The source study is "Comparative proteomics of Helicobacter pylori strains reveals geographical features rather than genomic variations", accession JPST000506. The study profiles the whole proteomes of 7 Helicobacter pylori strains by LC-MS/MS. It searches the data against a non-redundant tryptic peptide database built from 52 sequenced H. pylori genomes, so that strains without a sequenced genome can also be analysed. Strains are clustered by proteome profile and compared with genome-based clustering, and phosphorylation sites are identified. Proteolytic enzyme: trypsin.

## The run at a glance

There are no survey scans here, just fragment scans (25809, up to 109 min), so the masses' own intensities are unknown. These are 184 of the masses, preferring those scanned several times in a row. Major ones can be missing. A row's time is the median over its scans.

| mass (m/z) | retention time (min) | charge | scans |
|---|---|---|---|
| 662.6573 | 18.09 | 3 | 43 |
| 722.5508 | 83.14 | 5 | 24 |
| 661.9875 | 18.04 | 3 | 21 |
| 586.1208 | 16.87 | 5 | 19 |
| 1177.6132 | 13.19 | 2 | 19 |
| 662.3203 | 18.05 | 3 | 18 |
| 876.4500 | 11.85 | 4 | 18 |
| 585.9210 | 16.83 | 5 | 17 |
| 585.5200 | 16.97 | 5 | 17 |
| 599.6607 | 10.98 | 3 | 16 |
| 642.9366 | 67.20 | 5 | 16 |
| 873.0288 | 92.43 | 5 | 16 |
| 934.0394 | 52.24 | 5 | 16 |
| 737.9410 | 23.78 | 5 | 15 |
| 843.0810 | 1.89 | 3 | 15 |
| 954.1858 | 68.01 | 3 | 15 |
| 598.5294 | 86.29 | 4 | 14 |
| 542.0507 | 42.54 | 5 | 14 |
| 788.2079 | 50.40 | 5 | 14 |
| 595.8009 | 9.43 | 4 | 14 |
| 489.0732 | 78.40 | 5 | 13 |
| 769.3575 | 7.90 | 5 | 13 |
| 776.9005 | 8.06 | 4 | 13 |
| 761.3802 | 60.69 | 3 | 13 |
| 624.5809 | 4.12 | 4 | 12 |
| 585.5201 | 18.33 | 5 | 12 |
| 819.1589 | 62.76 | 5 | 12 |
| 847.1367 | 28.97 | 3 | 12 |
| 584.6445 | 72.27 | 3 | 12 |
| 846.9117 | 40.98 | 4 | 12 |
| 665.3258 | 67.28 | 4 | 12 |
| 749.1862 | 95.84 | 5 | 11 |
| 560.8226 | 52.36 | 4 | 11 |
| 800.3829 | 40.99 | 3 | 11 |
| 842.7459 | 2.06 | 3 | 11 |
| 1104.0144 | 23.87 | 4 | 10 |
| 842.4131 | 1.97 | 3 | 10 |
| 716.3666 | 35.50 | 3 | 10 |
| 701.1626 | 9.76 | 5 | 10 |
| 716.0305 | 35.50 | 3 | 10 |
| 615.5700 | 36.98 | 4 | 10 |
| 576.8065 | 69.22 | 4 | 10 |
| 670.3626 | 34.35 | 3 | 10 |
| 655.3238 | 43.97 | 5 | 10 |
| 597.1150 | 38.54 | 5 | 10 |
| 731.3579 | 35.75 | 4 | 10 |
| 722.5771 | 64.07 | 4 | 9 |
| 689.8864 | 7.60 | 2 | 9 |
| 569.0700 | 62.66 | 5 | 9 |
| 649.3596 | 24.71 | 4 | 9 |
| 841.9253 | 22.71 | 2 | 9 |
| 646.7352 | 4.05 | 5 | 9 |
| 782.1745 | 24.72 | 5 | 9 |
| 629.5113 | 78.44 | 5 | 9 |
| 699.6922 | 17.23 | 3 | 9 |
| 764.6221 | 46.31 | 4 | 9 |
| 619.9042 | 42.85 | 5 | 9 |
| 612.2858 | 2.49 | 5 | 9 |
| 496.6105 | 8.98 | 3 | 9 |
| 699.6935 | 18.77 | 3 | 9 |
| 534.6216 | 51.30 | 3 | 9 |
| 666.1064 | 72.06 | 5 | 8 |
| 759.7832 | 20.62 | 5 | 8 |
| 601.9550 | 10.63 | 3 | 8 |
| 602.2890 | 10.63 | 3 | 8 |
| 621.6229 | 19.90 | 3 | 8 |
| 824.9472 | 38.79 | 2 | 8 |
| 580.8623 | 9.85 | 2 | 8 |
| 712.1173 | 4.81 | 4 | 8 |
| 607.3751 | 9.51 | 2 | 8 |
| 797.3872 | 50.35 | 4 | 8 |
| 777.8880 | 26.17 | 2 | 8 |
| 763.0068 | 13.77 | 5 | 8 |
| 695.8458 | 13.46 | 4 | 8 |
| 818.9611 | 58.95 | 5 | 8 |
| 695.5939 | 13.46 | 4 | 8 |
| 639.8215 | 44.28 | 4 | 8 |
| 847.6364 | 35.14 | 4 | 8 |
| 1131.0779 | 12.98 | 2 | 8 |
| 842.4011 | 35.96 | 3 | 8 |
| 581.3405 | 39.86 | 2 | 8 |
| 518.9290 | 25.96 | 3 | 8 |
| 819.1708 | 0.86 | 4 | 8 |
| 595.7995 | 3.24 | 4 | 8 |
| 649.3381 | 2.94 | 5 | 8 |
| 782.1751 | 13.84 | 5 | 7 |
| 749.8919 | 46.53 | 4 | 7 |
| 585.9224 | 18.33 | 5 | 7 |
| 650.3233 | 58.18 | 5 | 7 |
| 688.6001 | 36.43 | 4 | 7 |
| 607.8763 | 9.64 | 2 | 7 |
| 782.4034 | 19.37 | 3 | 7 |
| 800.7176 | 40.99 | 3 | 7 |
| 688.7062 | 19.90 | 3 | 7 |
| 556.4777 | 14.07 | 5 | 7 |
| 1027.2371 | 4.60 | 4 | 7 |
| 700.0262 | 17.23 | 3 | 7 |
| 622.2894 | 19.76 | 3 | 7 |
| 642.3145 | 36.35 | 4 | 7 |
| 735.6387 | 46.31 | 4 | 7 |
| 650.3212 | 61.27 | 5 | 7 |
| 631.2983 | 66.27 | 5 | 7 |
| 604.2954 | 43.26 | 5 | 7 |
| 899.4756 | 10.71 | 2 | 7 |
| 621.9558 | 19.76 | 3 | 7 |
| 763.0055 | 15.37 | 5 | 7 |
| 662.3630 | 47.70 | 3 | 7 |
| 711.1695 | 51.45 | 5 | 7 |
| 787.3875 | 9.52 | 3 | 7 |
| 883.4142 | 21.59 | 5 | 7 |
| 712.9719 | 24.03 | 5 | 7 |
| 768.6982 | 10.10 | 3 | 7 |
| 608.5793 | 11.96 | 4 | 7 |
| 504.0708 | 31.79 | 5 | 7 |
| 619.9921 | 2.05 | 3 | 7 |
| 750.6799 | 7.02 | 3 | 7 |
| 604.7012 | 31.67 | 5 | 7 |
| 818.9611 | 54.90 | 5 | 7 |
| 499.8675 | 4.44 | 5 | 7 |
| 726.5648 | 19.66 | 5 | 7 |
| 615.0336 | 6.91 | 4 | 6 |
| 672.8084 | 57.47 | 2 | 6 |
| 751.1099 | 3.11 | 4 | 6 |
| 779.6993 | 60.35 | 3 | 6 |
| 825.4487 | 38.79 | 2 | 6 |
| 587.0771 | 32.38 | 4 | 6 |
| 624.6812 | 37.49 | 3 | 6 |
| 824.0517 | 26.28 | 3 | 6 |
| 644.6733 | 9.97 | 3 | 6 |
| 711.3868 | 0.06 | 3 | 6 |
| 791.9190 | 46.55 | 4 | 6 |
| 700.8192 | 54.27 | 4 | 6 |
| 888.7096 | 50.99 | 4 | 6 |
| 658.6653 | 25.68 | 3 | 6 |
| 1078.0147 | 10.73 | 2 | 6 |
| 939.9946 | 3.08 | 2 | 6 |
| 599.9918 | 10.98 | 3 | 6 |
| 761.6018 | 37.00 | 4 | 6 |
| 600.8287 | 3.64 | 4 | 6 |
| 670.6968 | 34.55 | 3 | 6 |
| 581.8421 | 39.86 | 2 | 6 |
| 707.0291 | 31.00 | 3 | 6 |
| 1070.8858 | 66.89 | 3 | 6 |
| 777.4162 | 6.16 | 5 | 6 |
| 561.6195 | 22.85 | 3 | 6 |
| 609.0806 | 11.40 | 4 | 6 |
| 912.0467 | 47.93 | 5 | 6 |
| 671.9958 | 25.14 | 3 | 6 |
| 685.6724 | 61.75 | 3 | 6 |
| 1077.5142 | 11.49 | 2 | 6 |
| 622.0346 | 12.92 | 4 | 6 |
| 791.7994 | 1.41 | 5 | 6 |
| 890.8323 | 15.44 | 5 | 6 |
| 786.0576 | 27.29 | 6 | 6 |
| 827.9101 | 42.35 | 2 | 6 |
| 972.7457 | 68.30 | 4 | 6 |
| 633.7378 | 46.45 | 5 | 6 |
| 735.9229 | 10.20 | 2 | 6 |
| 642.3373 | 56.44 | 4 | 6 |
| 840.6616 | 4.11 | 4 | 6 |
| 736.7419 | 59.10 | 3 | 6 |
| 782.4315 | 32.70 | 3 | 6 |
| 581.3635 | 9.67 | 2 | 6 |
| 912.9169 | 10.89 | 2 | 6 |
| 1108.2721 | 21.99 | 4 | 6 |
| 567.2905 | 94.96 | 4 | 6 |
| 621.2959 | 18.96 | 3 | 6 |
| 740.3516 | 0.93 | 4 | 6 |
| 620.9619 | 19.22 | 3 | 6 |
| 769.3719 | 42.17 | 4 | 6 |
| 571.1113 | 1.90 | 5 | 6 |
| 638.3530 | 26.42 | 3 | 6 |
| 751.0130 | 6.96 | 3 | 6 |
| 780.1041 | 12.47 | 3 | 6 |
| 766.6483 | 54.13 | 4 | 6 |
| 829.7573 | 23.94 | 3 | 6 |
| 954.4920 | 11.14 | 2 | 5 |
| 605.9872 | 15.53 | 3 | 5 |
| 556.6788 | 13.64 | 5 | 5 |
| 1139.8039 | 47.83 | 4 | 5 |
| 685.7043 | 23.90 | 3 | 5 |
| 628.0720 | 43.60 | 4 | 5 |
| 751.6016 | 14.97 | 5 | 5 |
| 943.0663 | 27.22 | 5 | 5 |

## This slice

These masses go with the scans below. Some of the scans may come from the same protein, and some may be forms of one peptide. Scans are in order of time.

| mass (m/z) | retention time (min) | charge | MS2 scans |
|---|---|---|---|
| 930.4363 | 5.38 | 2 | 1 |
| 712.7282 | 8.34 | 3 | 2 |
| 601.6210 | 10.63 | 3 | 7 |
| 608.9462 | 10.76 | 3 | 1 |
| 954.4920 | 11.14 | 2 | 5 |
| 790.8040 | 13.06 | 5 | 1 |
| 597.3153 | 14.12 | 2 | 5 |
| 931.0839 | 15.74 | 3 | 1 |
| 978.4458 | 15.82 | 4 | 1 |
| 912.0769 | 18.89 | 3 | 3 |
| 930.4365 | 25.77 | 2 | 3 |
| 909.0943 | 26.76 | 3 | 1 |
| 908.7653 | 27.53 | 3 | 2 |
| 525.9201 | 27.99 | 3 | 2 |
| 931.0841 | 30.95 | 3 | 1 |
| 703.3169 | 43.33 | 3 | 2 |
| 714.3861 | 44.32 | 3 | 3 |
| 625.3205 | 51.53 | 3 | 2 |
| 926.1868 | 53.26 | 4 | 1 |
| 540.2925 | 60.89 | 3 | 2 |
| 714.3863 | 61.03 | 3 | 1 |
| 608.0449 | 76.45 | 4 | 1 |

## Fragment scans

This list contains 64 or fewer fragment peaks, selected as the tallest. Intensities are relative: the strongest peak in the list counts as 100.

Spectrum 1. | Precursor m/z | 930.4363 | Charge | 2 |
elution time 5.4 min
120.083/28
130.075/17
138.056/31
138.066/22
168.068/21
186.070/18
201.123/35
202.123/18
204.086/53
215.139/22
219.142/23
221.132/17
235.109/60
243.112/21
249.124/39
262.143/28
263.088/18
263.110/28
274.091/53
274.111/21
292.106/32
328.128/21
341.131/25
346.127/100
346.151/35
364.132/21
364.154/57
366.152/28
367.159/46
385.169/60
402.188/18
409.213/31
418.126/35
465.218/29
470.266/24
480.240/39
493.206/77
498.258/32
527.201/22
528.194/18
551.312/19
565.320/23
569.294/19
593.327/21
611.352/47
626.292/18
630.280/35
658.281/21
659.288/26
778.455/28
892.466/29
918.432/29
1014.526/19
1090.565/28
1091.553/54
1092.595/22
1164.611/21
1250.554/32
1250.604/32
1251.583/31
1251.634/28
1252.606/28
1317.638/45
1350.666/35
Putative peptide: DFTFVC[+57.0215]PTE[+57.0215]IIAFDK
Estimated probability: 70%
Next best: anything else (prob. 30%)
Source protein: 26 kDa antigen (F7218_02555, Q93SI8), if the peptide is right
Fragment annotation: 120.083 F immonium, 235.109 a2, 262.143 y2, 364.154 b3, 367.159 int(PTE[+57.0215]-18), 385.169 int(PTE[+57.0215]), 409.213 y3, 480.240 y4, 493.206 b4-18, 593.327 y5, 892.466 y7, 1090.565 y9, 1250.604 y10

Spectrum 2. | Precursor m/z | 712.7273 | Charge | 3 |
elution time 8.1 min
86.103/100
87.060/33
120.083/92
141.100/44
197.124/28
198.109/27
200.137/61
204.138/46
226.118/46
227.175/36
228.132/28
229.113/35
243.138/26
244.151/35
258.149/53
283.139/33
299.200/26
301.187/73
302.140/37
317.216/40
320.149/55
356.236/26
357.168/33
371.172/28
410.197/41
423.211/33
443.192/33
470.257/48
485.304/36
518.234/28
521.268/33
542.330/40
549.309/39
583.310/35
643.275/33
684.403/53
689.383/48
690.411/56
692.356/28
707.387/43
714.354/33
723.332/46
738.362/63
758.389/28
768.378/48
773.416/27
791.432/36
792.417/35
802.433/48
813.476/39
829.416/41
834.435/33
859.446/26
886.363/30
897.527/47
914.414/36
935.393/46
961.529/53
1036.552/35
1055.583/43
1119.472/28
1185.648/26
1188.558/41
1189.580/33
Putative peptide: NLIHATGLGWLGITFGPAIGK
Estimated probability: 90%
Source protein: Oxidoreductase (AA973_04290, A0A1A9HB94)
Fragment annotation: 120.083 F immonium, 200.137 a2, 228.132 b2, 317.216 y3, 485.304 y5, 542.330 y6, 549.309 b5, 689.383 y7, 707.387 b7, 773.416 y8-17

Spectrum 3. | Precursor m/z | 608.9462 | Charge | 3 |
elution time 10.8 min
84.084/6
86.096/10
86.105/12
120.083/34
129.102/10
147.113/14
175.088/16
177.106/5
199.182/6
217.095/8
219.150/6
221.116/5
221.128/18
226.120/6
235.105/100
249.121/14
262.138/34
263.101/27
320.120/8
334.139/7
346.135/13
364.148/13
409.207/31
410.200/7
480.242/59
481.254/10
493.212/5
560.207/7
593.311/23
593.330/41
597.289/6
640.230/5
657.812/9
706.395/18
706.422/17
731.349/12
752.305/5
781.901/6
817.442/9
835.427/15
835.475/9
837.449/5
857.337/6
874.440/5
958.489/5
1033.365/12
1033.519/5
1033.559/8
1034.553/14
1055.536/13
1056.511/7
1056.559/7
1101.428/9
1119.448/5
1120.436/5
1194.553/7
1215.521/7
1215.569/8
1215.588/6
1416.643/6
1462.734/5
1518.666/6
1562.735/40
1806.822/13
Putative peptide: DFTFVC[+57.0215]PTEIIAFDK and a sodium ion in place of a proton (+21.982 Da), position not fixed by the fragments
Estimated probability: 90%
Source protein: 26 kDa antigen (F7218_02555, Q93SI8)
Fragment annotation: 86.096 L/I immonium, 120.083 F immonium, 129.102 y1-18, 147.113 y1, 221.128 int(FT-28), 235.105 a2, 249.121 int(FT), 262.138 y2, 263.101 b2, 334.139 int(AFD), 346.135 b3-18, 364.148 b3, 409.207 y3, 480.242 y4, 493.212 b4-18, 593.330 y5, 657.812 y11^2, 706.422 y6, 731.349 y12^2, 752.305 b6-18, 958.489 y8, 1055.536 y9, 1101.428 b9-18, 1119.448 b9, 1215.569 y10, 1416.643 b12, 1562.735 y13

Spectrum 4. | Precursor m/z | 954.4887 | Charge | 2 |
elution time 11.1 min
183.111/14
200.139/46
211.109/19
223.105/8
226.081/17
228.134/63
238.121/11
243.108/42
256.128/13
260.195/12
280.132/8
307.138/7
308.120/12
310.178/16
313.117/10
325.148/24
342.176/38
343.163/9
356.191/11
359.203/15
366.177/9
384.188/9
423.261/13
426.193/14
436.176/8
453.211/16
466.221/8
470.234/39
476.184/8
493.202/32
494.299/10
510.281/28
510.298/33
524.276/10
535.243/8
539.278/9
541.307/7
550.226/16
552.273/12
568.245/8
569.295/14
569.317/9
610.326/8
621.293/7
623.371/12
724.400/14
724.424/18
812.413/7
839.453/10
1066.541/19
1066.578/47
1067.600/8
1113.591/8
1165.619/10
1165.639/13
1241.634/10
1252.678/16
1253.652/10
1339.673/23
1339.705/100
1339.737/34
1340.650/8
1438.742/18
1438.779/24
Putative peptide: NLNQVSSVINDTISYLK
Estimated probability: 90%
Source protein: Outer membrane protein (F7218_00640, A0A7K1NYW6)
Fragment annotation: 200.139 a2, 211.109 b2-17, 228.134 b2, 243.108 int(NQ), 260.195 y2, 325.148 b3-17, 342.176 b3, 343.163 int(IND), 356.191 int(LNQ), 423.261 y3, 453.211 b4-17, 470.234 b4, 510.298 y4, 541.307 a5, 552.273 b5-17, 569.295 b5, 623.371 y5, 724.424 y6, 839.453 y7, 1066.578 y9, 1165.639 y10, 1252.678 y11, 1339.705 y12, 1438.779 y13

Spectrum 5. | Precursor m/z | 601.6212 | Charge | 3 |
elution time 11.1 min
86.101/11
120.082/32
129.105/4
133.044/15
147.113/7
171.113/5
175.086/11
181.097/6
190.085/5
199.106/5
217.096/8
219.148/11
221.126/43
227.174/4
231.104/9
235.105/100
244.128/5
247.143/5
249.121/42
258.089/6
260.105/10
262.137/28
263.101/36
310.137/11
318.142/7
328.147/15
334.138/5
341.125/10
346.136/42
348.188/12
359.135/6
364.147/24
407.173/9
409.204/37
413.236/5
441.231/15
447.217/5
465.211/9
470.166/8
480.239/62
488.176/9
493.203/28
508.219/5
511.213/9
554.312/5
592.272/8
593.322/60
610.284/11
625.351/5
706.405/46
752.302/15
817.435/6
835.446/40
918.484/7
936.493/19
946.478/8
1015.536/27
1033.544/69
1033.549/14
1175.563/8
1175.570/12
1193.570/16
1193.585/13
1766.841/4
Compared with scan 3, this peptide measures about 21.97 Da lighter. Recurring here: that scan's b2, b3, y1, y2, y3, y4 and y5. Shifted by that mass: scan 3's y8 to 936.493, y9 to 1033.549, y10 to 1193.585.
Putative peptide: DFTFVC[+57.0215]PTEIIAFDK
Estimated probability: 99%
Source protein: 26 kDa antigen (F7218_02555, Q93SI8)
Fragment annotation: 120.082 F immonium, 147.113 y1, 181.097 int(PT-18), 199.106 int(PT), 219.148 int(FV-28), 221.126 int(FT-28), 227.174 int(II), 235.105 a2, 244.128 y2-18, 247.143 int(FV), 249.121 int(FT), 258.089 int(C[+57.0215]P), 260.105 int(VC[+57.0215]), 262.137 y2, 263.101 b2, 310.137 int(PTE-18), 328.147 int(PTE), 334.138 int(AFD), 341.125 int(C[+57.0215]PT-18), 346.136 b3-18, 348.188 int(TFV), 359.135 int(C[+57.0215]PT), 364.147 b3, 407.173 int(FVC[+57.0215]), 409.204 y3, 441.231 int(PTEI), 447.217 int(IAFD), 480.239 y4, 488.176 int(C[+57.0215]PTE), 493.203 b4-18, 508.219 int(TFVC[+57.0215]), 511.213 b4, 554.312 int(PTEII), 592.272 b5-18, 593.322 y5, 610.284 b5, 625.351 int(PTEIIA), 706.405 y6, 752.302 b6-18, 817.435 y7-18, 835.446 y7, 918.484 y8-18, 936.493 y8, 1015.536 y9-18, 1033.549 y9, 1175.570 y10-18, 1193.585 y10

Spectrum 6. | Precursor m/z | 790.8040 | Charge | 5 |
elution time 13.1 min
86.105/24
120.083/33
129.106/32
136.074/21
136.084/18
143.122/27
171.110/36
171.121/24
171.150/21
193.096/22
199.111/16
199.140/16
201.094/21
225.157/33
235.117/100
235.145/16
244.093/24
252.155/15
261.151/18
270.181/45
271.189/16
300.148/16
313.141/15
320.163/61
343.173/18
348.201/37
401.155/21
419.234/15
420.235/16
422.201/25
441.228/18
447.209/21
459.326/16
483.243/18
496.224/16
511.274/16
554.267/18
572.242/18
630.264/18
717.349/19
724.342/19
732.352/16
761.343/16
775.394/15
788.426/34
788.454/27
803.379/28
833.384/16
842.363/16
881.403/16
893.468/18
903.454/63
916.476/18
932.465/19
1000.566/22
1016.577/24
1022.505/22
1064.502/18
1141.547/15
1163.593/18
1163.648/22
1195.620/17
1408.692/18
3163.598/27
Putative peptide: VAVVGYVVPHIPTWEASTPEHFAGLEFLDAEEALKK
Estimated probability: 90%
Source protein: a variant or close relative of 5'-nucleotidase C-terminal domain-containing protein (HG562_00500, A0AAE7TRZ0)
Fragment annotation: 120.083 F immonium, 136.074 Y immonium, 171.110 b2, 270.181 b3, 459.326 y4, 788.454 y7, 1016.577 y9, 1022.505 y18^2, 1163.648 y10, 1408.692 y25^2, 3163.598 y28

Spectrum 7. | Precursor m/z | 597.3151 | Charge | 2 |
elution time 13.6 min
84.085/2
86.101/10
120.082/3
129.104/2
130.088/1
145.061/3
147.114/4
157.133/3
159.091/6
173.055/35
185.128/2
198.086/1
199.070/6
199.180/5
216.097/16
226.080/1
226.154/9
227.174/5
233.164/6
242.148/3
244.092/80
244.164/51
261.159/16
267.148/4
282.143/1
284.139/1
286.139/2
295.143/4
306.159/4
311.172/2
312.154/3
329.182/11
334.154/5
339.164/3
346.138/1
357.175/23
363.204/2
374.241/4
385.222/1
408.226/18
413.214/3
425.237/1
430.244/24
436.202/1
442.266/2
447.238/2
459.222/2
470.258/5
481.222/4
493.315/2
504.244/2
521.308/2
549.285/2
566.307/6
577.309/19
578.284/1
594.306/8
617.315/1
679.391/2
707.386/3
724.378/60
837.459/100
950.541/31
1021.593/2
Putative peptide: N[+0.9840]GAILFFWPK
Estimated probability: 99%
Source protein: 26 kDa antigen (F7218_02555, Q93SI8)
Fragment annotation: 120.082 F immonium, 130.088 y1-17, 145.061 a2, 147.114 y1, 157.133 int(AI-28), 159.091 W immonium, 173.055 b2, 185.128 int(AI), 199.180 int(IL-28), 216.097 a3, 226.080 b3-18, 226.154 y2-18, 227.174 int(IL), 233.164 int(LF-28), 242.148 int(GAI), 244.092 b3, 244.164 y2, 261.159 int(LF), 267.148 int(FF-28), 284.139 int(WP), 295.143 int(FF), 306.159 int(FW-28), 329.182 a4, 334.154 int(FW), 339.164 b4-18, 357.175 b4, 374.241 int(ILF), 408.226 int(LFF), 413.214 y3-17, 430.244 y3, 442.266 a5, 470.258 b5, 481.222 int(FFW), 521.308 int(ILFF), 577.309 y4, 594.306 int(LFFW), 724.378 y5, 837.459 y6, 950.541 y7, 1021.593 y8

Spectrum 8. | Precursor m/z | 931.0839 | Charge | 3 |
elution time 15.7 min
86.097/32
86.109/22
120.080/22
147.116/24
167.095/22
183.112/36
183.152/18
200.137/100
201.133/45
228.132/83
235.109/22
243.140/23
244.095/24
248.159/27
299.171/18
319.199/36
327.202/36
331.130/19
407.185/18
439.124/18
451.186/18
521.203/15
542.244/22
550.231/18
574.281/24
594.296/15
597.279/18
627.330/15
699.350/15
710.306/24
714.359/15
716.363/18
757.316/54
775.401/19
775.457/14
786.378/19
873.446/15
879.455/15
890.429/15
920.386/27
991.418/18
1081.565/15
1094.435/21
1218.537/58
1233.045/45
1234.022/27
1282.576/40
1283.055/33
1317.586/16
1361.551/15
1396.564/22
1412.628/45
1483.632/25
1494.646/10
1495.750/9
Putative peptide: NLVGGEDFFTDLAH[+57.0215]LNAYC[+57.0215]YDATK
Estimated probability: 35%
Next best: anything else (prob. 65%)
Source protein: Glycolate oxidase subunit GlcD (B0X56_02965, A0ABD6QXW4), if the peptide is right
Fragment annotation: 86.097 L/I immonium, 120.080 F immonium, 200.137 a2, 228.132 b2, 235.109 int(AY), 244.095 int(GGE), 248.159 y2, 299.171 int(LNA), 319.199 y3, 327.202 b3, 597.279 y5, 757.316 y6, 920.386 y7, 991.418 y8, 1218.537 y10, 1233.045 y21^2, 1282.576 y22^2, 1412.628 y11

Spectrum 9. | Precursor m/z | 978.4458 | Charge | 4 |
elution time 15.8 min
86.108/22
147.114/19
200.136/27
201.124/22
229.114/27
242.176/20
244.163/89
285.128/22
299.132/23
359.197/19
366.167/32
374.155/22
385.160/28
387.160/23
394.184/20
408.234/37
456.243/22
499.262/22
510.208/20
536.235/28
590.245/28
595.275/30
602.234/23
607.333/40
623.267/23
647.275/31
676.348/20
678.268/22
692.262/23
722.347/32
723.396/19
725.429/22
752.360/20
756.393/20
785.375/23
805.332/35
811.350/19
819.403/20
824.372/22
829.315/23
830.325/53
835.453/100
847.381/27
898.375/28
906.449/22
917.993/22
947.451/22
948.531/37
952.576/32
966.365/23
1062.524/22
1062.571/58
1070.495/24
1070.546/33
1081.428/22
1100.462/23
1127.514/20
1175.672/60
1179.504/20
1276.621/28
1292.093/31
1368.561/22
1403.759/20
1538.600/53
Putative peptide: MNDTTEHHGSNSLNAPSPSNSQSNDLLNLLDSLYPK
Estimated probability: 90%
Source protein: Cag pathogenicity island protein (BB413_00275, A0A1V3A4Z1)
Fragment annotation: 147.114 y1, 244.163 y2, 299.132 int(PSN), 456.243 int(NDLL), 607.333 y5, 692.262 b6, 805.332 b15^2, 829.315 b7, 835.453 y7, 948.531 y8, 966.365 b8, 1062.571 y9, 1081.428 b21-17^2, 1175.672 y10, 1368.561 b26^2, 1403.759 y12, 1538.600 b14

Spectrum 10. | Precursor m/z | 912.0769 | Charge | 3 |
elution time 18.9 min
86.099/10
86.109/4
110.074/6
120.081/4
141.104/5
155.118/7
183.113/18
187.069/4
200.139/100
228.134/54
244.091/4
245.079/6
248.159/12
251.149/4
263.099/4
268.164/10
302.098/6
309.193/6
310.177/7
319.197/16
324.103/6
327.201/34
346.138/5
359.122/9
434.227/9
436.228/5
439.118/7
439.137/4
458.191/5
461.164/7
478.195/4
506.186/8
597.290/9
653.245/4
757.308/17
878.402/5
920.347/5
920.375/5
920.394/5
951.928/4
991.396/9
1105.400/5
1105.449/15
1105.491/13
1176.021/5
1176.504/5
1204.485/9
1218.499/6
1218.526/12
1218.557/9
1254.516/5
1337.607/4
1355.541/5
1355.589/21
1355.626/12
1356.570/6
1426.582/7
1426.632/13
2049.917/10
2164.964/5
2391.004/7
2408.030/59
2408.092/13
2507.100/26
Putative peptide: NLVGGEDFFTDLAHLNAYC[+57.0215]YDATK
Estimated probability: 99%
Source protein: Glycolate oxidase subunit GlcD (B0X56_02965, A0ABD6QXW4)
Fragment annotation: 86.099 L/I immonium, 110.074 H immonium, 120.081 F immonium, 187.069 int(GE), 200.139 a2, 228.134 b2, 244.091 int(GGE), 248.159 y2, 251.149 int(HL), 263.099 int(DF), 302.098 int(GED), 309.193 b3-18, 310.177 b3-17, 319.197 y3, 327.201 b3, 434.227 y4, 436.228 int(AHLN), 597.290 y5, 757.308 y6, 878.402 y15^2, 920.375 y7, 951.928 y16^2, 991.396 y8, 1105.449 y9, 1176.021 y20^2, 1218.557 y10, 1337.607 y11-18, 1355.589 y11, 1426.632 y12, 2049.917 y17, 2164.964 y18, 2391.004 y21-17, 2408.030 y21, 2507.100 y22

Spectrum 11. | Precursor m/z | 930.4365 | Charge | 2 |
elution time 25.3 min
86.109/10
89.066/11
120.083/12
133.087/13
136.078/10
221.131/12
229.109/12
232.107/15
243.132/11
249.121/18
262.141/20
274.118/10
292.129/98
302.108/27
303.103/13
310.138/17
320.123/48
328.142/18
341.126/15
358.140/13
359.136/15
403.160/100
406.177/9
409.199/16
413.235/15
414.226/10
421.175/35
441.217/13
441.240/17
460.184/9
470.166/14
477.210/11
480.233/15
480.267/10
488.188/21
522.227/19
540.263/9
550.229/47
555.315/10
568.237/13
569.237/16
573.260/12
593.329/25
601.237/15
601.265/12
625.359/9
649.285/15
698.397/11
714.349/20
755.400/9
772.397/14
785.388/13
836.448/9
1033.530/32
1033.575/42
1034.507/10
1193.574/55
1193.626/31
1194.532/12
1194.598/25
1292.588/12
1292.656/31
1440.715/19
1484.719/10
Against scan 5, this peptide measures about 57.02 Da heavier. The peaks in common include that scan's y2, y5 and y10. Shifted by that mass: that scan's b2 to 320.123, b4 to 568.237.
Putative peptide: [+57.0215]-DFTFVC[+57.0215]PTEIIAFDK
Estimated probability: 70%
Next best: D[+57.0215]FTFVC[+57.0215]PTEIIAFDK (prob. 5%); anything else (prob. 25%)
Source protein: 26 kDa antigen (F7218_02555, Q93SI8), if the peptide is right
Fragment annotation for the leading candidate: 120.083 F immonium, 221.131 int(FT-28), 243.132 int(EI), 249.121 int(FT), 262.141 y2, 292.129 a2, 302.108 b2-18, 320.123 b2, 341.126 int(C[+57.0215]PT-18), 359.136 int(C[+57.0215]PT), 403.160 b3-18, 421.175 b3, 550.229 b4-18, 568.237 b4, 593.329 y5, 625.359 int(PTEIIA), 649.285 b5-18, 1033.575 y9, 1193.574 y10, 1292.656 y11

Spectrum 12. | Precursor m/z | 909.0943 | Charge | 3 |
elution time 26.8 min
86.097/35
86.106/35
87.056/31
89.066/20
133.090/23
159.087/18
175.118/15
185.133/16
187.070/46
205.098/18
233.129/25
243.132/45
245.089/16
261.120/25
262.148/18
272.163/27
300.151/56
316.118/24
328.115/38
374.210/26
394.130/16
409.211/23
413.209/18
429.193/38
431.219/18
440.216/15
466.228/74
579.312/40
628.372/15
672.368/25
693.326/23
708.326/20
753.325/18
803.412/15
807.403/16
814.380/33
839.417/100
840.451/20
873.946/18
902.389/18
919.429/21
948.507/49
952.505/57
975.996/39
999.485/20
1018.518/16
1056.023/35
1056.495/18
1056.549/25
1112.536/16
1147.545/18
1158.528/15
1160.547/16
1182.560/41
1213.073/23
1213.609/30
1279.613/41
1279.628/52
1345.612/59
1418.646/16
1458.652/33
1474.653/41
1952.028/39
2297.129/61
Putative peptide: DAIEWC[+57.0215]GFRPLTPN[+0.9840]DIPYLGFDK
Estimated probability: 95%
Source protein: Oxidoreductase (AA973_04290, A0A1A9HB94)
Fragment annotation: 86.097 L/I immonium, 187.070 b2, 205.098 int(GF), 233.129 int(PY-28), 243.132 int(IE), 261.120 int(PY), 272.163 a3, 300.151 b3, 409.211 y3, 429.193 b4, 466.228 y4, 579.312 y5, 839.417 y7, 873.946 y15^2, 952.505 y8, 975.996 y17^2, 1056.023 y18^2, 1182.560 y10, 1279.628 y11, 1345.612 b11, 2297.129 y19

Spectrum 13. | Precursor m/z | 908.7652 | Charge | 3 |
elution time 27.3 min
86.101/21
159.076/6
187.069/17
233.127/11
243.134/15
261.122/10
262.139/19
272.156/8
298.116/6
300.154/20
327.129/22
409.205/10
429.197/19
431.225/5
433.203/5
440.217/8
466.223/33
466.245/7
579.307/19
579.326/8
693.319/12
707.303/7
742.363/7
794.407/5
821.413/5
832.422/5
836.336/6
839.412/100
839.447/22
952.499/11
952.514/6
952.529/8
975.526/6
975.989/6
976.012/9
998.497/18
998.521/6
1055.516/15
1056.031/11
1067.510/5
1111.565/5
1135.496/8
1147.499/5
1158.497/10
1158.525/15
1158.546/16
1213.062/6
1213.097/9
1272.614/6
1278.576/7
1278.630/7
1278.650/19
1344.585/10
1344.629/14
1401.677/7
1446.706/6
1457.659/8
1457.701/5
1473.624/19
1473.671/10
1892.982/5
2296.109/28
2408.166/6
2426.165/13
Against scan 12, this peptide measures about 0.99 Da lighter. Shared peaks include scan 12's b2, b3, b4, y3, y4, y5, y7 and y8. Moved by the same mass, divided by the ion's charge: that scan's y11 to 1278.630, y18^2 to 1055.516, y19 to 2296.109.
Putative peptide: DAIEWC[+57.0215]GFRPLTPNDIPYLGFDK
Estimated probability: 99%
Source protein: Oxidoreductase (AA973_04290, A0A1A9HB94)
Fragment annotation: 159.076 a2, 187.069 b2, 262.139 y2, 272.156 a3, 300.154 b3, 327.129 int(PND), 409.205 y3, 429.197 b4, 431.225 int(PYLG), 433.203 int(LGFD), 466.223 y4, 579.307 y5, 693.319 int(PYLGFD), 742.363 y6, 821.413 y7-18, 839.412 y7, 952.514 y8, 975.526 y17^2, 1055.516 y18^2, 1135.496 b9, 1158.546 b20^2, 1213.097 y20^2, 1278.630 y11, 1446.706 b12, 1892.982 y16, 2296.109 y19, 2408.166 y20-17

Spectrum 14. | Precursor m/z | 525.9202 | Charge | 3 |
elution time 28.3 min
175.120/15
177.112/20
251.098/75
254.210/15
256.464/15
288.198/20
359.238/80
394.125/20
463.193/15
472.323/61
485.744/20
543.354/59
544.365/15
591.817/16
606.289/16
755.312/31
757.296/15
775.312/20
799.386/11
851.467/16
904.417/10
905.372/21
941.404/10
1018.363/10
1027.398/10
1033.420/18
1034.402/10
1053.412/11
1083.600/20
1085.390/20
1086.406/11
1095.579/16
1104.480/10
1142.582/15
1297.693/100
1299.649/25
Putative peptide: DYDVLFEEAIALR plus a sodium ion in place of a proton (+21.982 Da), site not determined
Estimated probability: 90%
Source protein: 26 kDa antigen (F7218_02555, Q93SI8)
Fragment annotation: 175.120 y1, 288.198 y2, 359.238 y3, 394.125 b3, 472.323 y4, 485.744 y8^2, 543.354 y5, 591.817 y10^2, 606.289 b5, 1033.420 b8, 1083.600 y9, 1297.693 y11

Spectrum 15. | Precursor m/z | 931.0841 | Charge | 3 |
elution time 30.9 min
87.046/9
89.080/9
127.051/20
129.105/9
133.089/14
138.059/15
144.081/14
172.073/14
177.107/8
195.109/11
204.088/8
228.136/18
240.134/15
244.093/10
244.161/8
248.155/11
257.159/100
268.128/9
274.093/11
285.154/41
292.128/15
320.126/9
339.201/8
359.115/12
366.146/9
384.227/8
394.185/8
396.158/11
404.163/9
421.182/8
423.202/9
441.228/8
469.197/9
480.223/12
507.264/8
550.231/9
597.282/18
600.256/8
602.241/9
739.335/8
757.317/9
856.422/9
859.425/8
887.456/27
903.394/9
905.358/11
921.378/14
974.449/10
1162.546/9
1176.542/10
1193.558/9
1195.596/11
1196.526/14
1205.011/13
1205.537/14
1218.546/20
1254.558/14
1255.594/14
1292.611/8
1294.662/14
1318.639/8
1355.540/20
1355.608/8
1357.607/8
Putative peptide: [+57.0215]-NLVGGEDFFTDLAHLNAYC[+57.0215]YDATK
Estimated probability: 40%
Next best: anything else (prob. 60%)
Source protein: Glycolate oxidase subunit GlcD (B0X56_02965, A0ABD6QXW4), if the peptide is right
Fragment annotation: 172.073 b1, 244.093 int(GGE), 257.159 a2, 268.128 b2-17, 285.154 b2, 384.227 b3, 597.282 y5, 757.317 y6, 1218.546 y10, 1355.608 y11

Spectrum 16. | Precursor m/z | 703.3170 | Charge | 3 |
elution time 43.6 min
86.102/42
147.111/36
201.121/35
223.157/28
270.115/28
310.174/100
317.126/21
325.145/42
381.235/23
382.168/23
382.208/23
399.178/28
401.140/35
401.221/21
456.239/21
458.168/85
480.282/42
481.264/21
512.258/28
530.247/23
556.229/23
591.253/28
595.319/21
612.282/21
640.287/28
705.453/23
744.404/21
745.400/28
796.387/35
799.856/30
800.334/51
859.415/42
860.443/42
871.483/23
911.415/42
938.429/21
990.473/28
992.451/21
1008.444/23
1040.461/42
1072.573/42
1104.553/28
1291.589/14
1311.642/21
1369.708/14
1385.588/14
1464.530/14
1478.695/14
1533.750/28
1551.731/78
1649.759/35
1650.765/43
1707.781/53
Putative peptide: [-17.0265]-QSAMGVFNHIEDAMNAVYK
Estimated probability: 90%
Source protein: Glycolate oxidase subunit GlcD (B0X56_02965, A0ABD6QXW4)
Fragment annotation: 147.111 y1, 310.174 y2, 317.126 int(AMN), 401.140 b4, 458.168 b5, 480.282 y4, 512.258 int(FNHI), 796.387 y7, 800.334 b8-18, 911.415 y8, 1040.461 y9, 1551.731 y13, 1650.765 y14, 1707.781 y15

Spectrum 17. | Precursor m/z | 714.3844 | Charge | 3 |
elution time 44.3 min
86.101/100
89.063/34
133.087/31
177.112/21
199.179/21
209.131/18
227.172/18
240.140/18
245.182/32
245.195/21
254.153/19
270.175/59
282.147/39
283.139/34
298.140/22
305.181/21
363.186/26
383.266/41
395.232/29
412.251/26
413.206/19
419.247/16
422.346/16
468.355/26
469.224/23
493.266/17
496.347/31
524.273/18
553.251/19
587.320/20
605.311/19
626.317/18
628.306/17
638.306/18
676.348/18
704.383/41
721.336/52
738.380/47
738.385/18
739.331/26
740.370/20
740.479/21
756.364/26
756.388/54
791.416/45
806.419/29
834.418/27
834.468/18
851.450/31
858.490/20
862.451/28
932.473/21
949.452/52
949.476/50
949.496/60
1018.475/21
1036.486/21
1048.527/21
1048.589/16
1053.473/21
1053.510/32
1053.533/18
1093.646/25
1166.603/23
Putative peptide: GVLLLIDSPGGAVSASVELSEK
Estimated probability: 90%
Source protein: Endopeptidase IV (B0X69_07455, A0A4Y4WRM8)
Fragment annotation: 363.186 y3, 383.266 b4, 468.355 a5, 496.347 b5, 605.311 y5, 704.383 y6, 791.416 y7, 862.451 y8, 932.473 y9-17, 949.476 y9, 1093.646 b12

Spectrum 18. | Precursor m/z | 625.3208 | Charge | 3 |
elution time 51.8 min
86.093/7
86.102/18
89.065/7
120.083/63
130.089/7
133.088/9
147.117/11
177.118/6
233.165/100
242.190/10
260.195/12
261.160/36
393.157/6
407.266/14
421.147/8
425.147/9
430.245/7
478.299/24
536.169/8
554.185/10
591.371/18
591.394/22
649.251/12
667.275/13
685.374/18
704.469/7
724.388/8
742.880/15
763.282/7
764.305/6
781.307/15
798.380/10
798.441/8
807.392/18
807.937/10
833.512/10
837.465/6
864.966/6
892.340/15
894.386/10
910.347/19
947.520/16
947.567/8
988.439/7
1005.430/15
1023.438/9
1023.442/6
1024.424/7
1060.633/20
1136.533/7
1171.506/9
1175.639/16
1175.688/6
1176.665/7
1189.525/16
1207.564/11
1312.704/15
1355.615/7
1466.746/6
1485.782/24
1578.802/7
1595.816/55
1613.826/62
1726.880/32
Putative peptide: FLEN[+0.9840]GHDLNELLAFIK
Estimated probability: 98%
Source protein: 3-deoxy-D-manno-octulosonic acid transferase (EGM89_06595, A0AB74KLV6)
Fragment annotation: 120.083 F immonium, 130.089 y1-17, 233.165 a2, 260.195 y2, 261.160 b2, 407.266 y3, 478.299 y4, 591.394 y5, 685.374 y12^2, 704.469 y6, 742.880 y13^2, 833.512 y7, 947.567 y8, 1023.442 b9-18, 1024.424 b9-17, 1060.633 y9, 1175.688 y10, 1312.704 y11, 1466.746 y13-18, 1595.816 y14-18, 1613.826 y14, 1726.880 y15

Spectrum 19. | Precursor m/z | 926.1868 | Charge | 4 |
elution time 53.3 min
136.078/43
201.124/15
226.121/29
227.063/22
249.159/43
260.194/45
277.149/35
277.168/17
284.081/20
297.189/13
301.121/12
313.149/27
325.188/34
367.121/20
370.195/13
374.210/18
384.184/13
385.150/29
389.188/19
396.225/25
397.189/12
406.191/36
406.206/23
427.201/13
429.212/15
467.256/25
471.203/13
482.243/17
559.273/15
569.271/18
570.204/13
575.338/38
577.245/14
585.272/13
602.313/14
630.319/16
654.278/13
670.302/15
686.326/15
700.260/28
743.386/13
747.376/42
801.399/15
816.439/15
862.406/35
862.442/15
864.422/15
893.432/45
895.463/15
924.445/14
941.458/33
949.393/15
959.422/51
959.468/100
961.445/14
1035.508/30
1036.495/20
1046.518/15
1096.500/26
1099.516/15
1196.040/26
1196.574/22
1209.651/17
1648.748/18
Putative peptide: YLEYPQVAAYLGQDGTNAVEFYLHPN[+0.9840]GDISDLK
Estimated probability: 90%
Source protein: Energy transducer TonB (HG562_03990, A0AAE7P672)
Fragment annotation: 136.078 Y immonium, 249.159 a2, 260.194 y2, 277.149 b2, 406.191 b3, 467.256 int(PQVAA), 569.271 b4, 575.338 y5, 630.319 int(PQVAAY), 747.376 y7, 862.406 y8, 893.432 b7, 941.458 y9-18, 959.468 y9, 1035.508 b9, 1096.500 y10, 1099.516 y30^3, 1196.040 y22^2, 1648.748 y14

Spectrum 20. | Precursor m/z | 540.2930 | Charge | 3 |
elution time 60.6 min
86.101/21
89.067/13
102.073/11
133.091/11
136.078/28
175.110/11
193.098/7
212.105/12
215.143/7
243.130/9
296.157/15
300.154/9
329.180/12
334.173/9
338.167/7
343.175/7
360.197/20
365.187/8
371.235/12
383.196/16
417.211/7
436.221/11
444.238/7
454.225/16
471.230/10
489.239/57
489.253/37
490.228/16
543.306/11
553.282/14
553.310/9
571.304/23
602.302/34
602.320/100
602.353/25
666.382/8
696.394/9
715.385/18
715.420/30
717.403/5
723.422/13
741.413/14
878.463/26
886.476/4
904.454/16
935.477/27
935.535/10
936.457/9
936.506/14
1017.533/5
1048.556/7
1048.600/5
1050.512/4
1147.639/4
Putative peptide: ELASAVIGYLLENAR
Estimated probability: 75%
Next best: anything else (prob. 25%)
Fragment annotation: 136.078 Y immonium, 215.143 a2, 243.130 b2, 296.157 b3-18, 329.180 int(ASAV), 334.173 int(IGY), 343.175 y3-17, 360.197 y3, 383.196 b4-18, 454.225 b5-18, 471.230 y4-18, 489.239 y4, 543.306 a6, 571.304 b6, 602.320 y5, 666.382 b7-18, 715.420 y6, 741.413 b8, 878.463 y7, 886.476 b9-18, 904.454 b9, 935.477 y8, 1048.556 y9, 1147.639 y10

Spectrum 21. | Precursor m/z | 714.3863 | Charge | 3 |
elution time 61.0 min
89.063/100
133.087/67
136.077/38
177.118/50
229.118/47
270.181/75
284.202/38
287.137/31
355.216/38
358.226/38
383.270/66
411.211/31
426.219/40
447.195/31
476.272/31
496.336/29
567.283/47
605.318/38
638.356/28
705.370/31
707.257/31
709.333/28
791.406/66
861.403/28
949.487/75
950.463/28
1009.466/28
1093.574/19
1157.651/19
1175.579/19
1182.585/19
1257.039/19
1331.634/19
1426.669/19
The same precursor as scan 17, but 17 min later. Recurring here: scan 17's b4, y5, y7 and y9.
Putative peptide: GVLLLIDSPGGAVSASVELSEK
Estimated probability: 90%
Source protein: Endopeptidase IV (B0X69_07455, A0A4Y4WRM8)
Fragment annotation: 270.181 b3, 383.270 b4, 476.272 y4, 605.318 y5, 791.406 y7, 949.487 y9

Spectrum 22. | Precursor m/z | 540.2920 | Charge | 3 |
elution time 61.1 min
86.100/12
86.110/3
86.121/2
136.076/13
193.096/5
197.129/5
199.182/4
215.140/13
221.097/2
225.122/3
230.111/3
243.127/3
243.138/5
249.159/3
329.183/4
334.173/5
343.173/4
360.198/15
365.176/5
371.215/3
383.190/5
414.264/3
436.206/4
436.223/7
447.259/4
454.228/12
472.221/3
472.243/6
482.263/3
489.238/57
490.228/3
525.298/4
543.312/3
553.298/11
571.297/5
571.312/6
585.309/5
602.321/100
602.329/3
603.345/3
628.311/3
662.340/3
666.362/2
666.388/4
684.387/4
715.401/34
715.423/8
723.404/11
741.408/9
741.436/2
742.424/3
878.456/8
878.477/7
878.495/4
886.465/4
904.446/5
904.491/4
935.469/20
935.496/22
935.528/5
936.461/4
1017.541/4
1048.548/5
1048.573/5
Putative peptide: ELASAVIGYLLENAR
Estimated probability: 75%
Next best: anything else (prob. 25%)
Fragment annotation: 136.076 Y immonium, 215.140 a2, 225.122 b2-18, 243.138 b2, 329.183 int(ASAV), 343.173 y3-17, 360.198 y3, 383.190 b4-18, 447.259 int(IGYL), 454.228 b5-18, 472.221 y4-17, 472.243 b5, 489.238 y4, 543.312 a6, 553.298 b6-18, 571.312 b6, 585.309 y5-17, 602.329 y5, 666.388 b7-18, 684.387 b7, 715.401 y6, 723.404 b8-18, 741.408 b8, 878.477 y7, 886.465 b9-18, 904.491 b9, 935.496 y8, 1048.573 y9

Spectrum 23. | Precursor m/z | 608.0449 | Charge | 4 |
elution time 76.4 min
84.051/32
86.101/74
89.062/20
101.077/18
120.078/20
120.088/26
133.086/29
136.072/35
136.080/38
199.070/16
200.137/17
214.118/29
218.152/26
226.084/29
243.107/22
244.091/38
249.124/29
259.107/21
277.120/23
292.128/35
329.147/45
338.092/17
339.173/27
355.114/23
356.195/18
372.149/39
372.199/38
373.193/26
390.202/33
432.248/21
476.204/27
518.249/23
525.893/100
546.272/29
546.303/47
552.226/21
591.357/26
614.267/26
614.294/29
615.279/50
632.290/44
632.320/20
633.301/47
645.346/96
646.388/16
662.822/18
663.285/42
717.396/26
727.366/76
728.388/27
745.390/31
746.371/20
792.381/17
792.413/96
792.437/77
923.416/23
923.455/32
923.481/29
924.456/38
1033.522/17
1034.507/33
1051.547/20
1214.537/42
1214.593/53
Putative peptide: EFLQNLVNEQYQMFVNDVAK
Estimated probability: 90%
Source protein: Endopeptidase IV (B0X69_07455, A0A4Y4WRM8)
Fragment annotation: 120.078 F immonium, 218.152 y2, 249.124 a2, 259.107 b2-18, 277.120 b2, 329.147 int(VND), 356.195 int(LQN), 390.202 b3, 432.248 y4, 614.294 b5-18, 615.279 b5-17, 645.346 y6, 662.822 y11-18^2, 717.396 a6, 727.366 b6-18, 745.390 b6, 792.413 y7, 923.455 y8, 1033.522 y9-18, 1034.507 y9-17, 1214.593 y10

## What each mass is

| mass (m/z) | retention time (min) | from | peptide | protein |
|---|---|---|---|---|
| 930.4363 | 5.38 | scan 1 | DFTFVC[+57.0215]PTE[+57.0215]IIAFDK (uncertain) | 26 kDa antigen (Q93SI8), if the peptide is right |
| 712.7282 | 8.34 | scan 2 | NLIHATGLGWLGITFGPAIGK | Oxidoreductase (A0A1A9HB94) |
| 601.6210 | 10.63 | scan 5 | DFTFVC[+57.0215]PTEIIAFDK | 26 kDa antigen (Q93SI8) |
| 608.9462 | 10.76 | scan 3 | DFTFVC[+57.0215]PTEIIAFDK, carrying a sodium ion in place of a proton (+21.982 Da) at an undetermined site | 26 kDa antigen (Q93SI8) |
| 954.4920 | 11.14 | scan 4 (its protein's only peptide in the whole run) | NLNQVSSVINDTISYLK | Outer membrane protein (A0A7K1NYW6) (rests on one peptide) |
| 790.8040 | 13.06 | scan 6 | VAVVGYVVPHIPTWEASTPEHFAGLEFLDAEEALKK | a variant or close relative of 5'-nucleotidase C-terminal domain-containing protein (A0AAE7TRZ0) |
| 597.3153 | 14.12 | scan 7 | N[+0.9840]GAILFFWPK | 26 kDa antigen (Q93SI8) |
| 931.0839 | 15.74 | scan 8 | NLVGGEDFFTDLAH[+57.0215]LNAYC[+57.0215]YDATK (only a guess) | Glycolate oxidase subunit GlcD (A0ABD6QXW4), if the peptide is right |
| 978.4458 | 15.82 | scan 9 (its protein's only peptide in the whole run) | MNDTTEHHGSNSLNAPSPSNSQSNDLLNLLDSLYPK | Cag pathogenicity island protein (A0A1V3A4Z1) (rests on one peptide) |
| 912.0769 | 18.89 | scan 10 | NLVGGEDFFTDLAHLNAYC[+57.0215]YDATK | Glycolate oxidase subunit GlcD (A0ABD6QXW4) |
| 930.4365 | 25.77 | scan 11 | [+57.0215]-DFTFVC[+57.0215]PTEIIAFDK (uncertain) | 26 kDa antigen (Q93SI8), if the peptide is right |
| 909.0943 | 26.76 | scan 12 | DAIEWC[+57.0215]GFRPLTPN[+0.9840]DIPYLGFDK | Oxidoreductase (A0A1A9HB94) |
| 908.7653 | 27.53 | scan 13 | DAIEWC[+57.0215]GFRPLTPNDIPYLGFDK | Oxidoreductase (A0A1A9HB94) |
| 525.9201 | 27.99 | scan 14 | DYDVLFEEAIALR plus a sodium ion in place of a proton (+21.982 Da), site not determined | 26 kDa antigen (Q93SI8) |
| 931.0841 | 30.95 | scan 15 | [+57.0215]-NLVGGEDFFTDLAHLNAYC[+57.0215]YDATK (only a guess) | Glycolate oxidase subunit GlcD (A0ABD6QXW4), if the peptide is right |
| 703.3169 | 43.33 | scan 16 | [-17.0265]-QSAMGVFNHIEDAMNAVYK | Glycolate oxidase subunit GlcD (A0ABD6QXW4) |
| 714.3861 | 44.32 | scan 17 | GVLLLIDSPGGAVSASVELSEK | Endopeptidase IV (A0A4Y4WRM8) |
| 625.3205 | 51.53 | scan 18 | FLEN[+0.9840]GHDLNELLAFIK | 3-deoxy-D-manno-octulosonic acid transferase (A0AB74KLV6) |
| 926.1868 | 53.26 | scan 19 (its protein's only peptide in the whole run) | YLEYPQVAAYLGQDGTNAVEFYLHPN[+0.9840]GDISDLK | Energy transducer TonB (A0AAE7P672) (rests on one peptide) |
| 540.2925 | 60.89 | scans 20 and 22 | ELASAVIGYLLENAR (uncertain) | - |
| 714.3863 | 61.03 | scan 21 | GVLLLIDSPGGAVSASVELSEK | Endopeptidase IV (A0A4Y4WRM8) |
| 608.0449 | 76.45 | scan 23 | EFLQNLVNEQYQMFVNDVAK | Endopeptidase IV (A0A4Y4WRM8) |

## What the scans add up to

- Scans 2, 12 and 13: 2 peptides of Oxidoreductase (AA973_04290, A0A1A9HB94). These scans cover residues 338-360 and 364-384 of its 410 residues.
- Scans 3, 5, 7 and 14: 3 peptides of 26 kDa antigen (F7218_02555, Q93SI8). These scans cover residues 34-58 and 112-124 of its 198 residues. Scans 1 and 11 may belong here too.
- Scans 10 and 16: 2 peptides of Glycolate oxidase subunit GlcD (B0X56_02965, A0ABD6QXW4). These scans cover residues 12-35 and 221-239 of its 459 residues. Scans 8 and 15 may belong here too.
- Scans 17, 21 and 23: 2 peptides of Endopeptidase IV (B0X69_07455, A0A4Y4WRM8). These scans cover residues 80-101 and 188-207 of its 292 residues.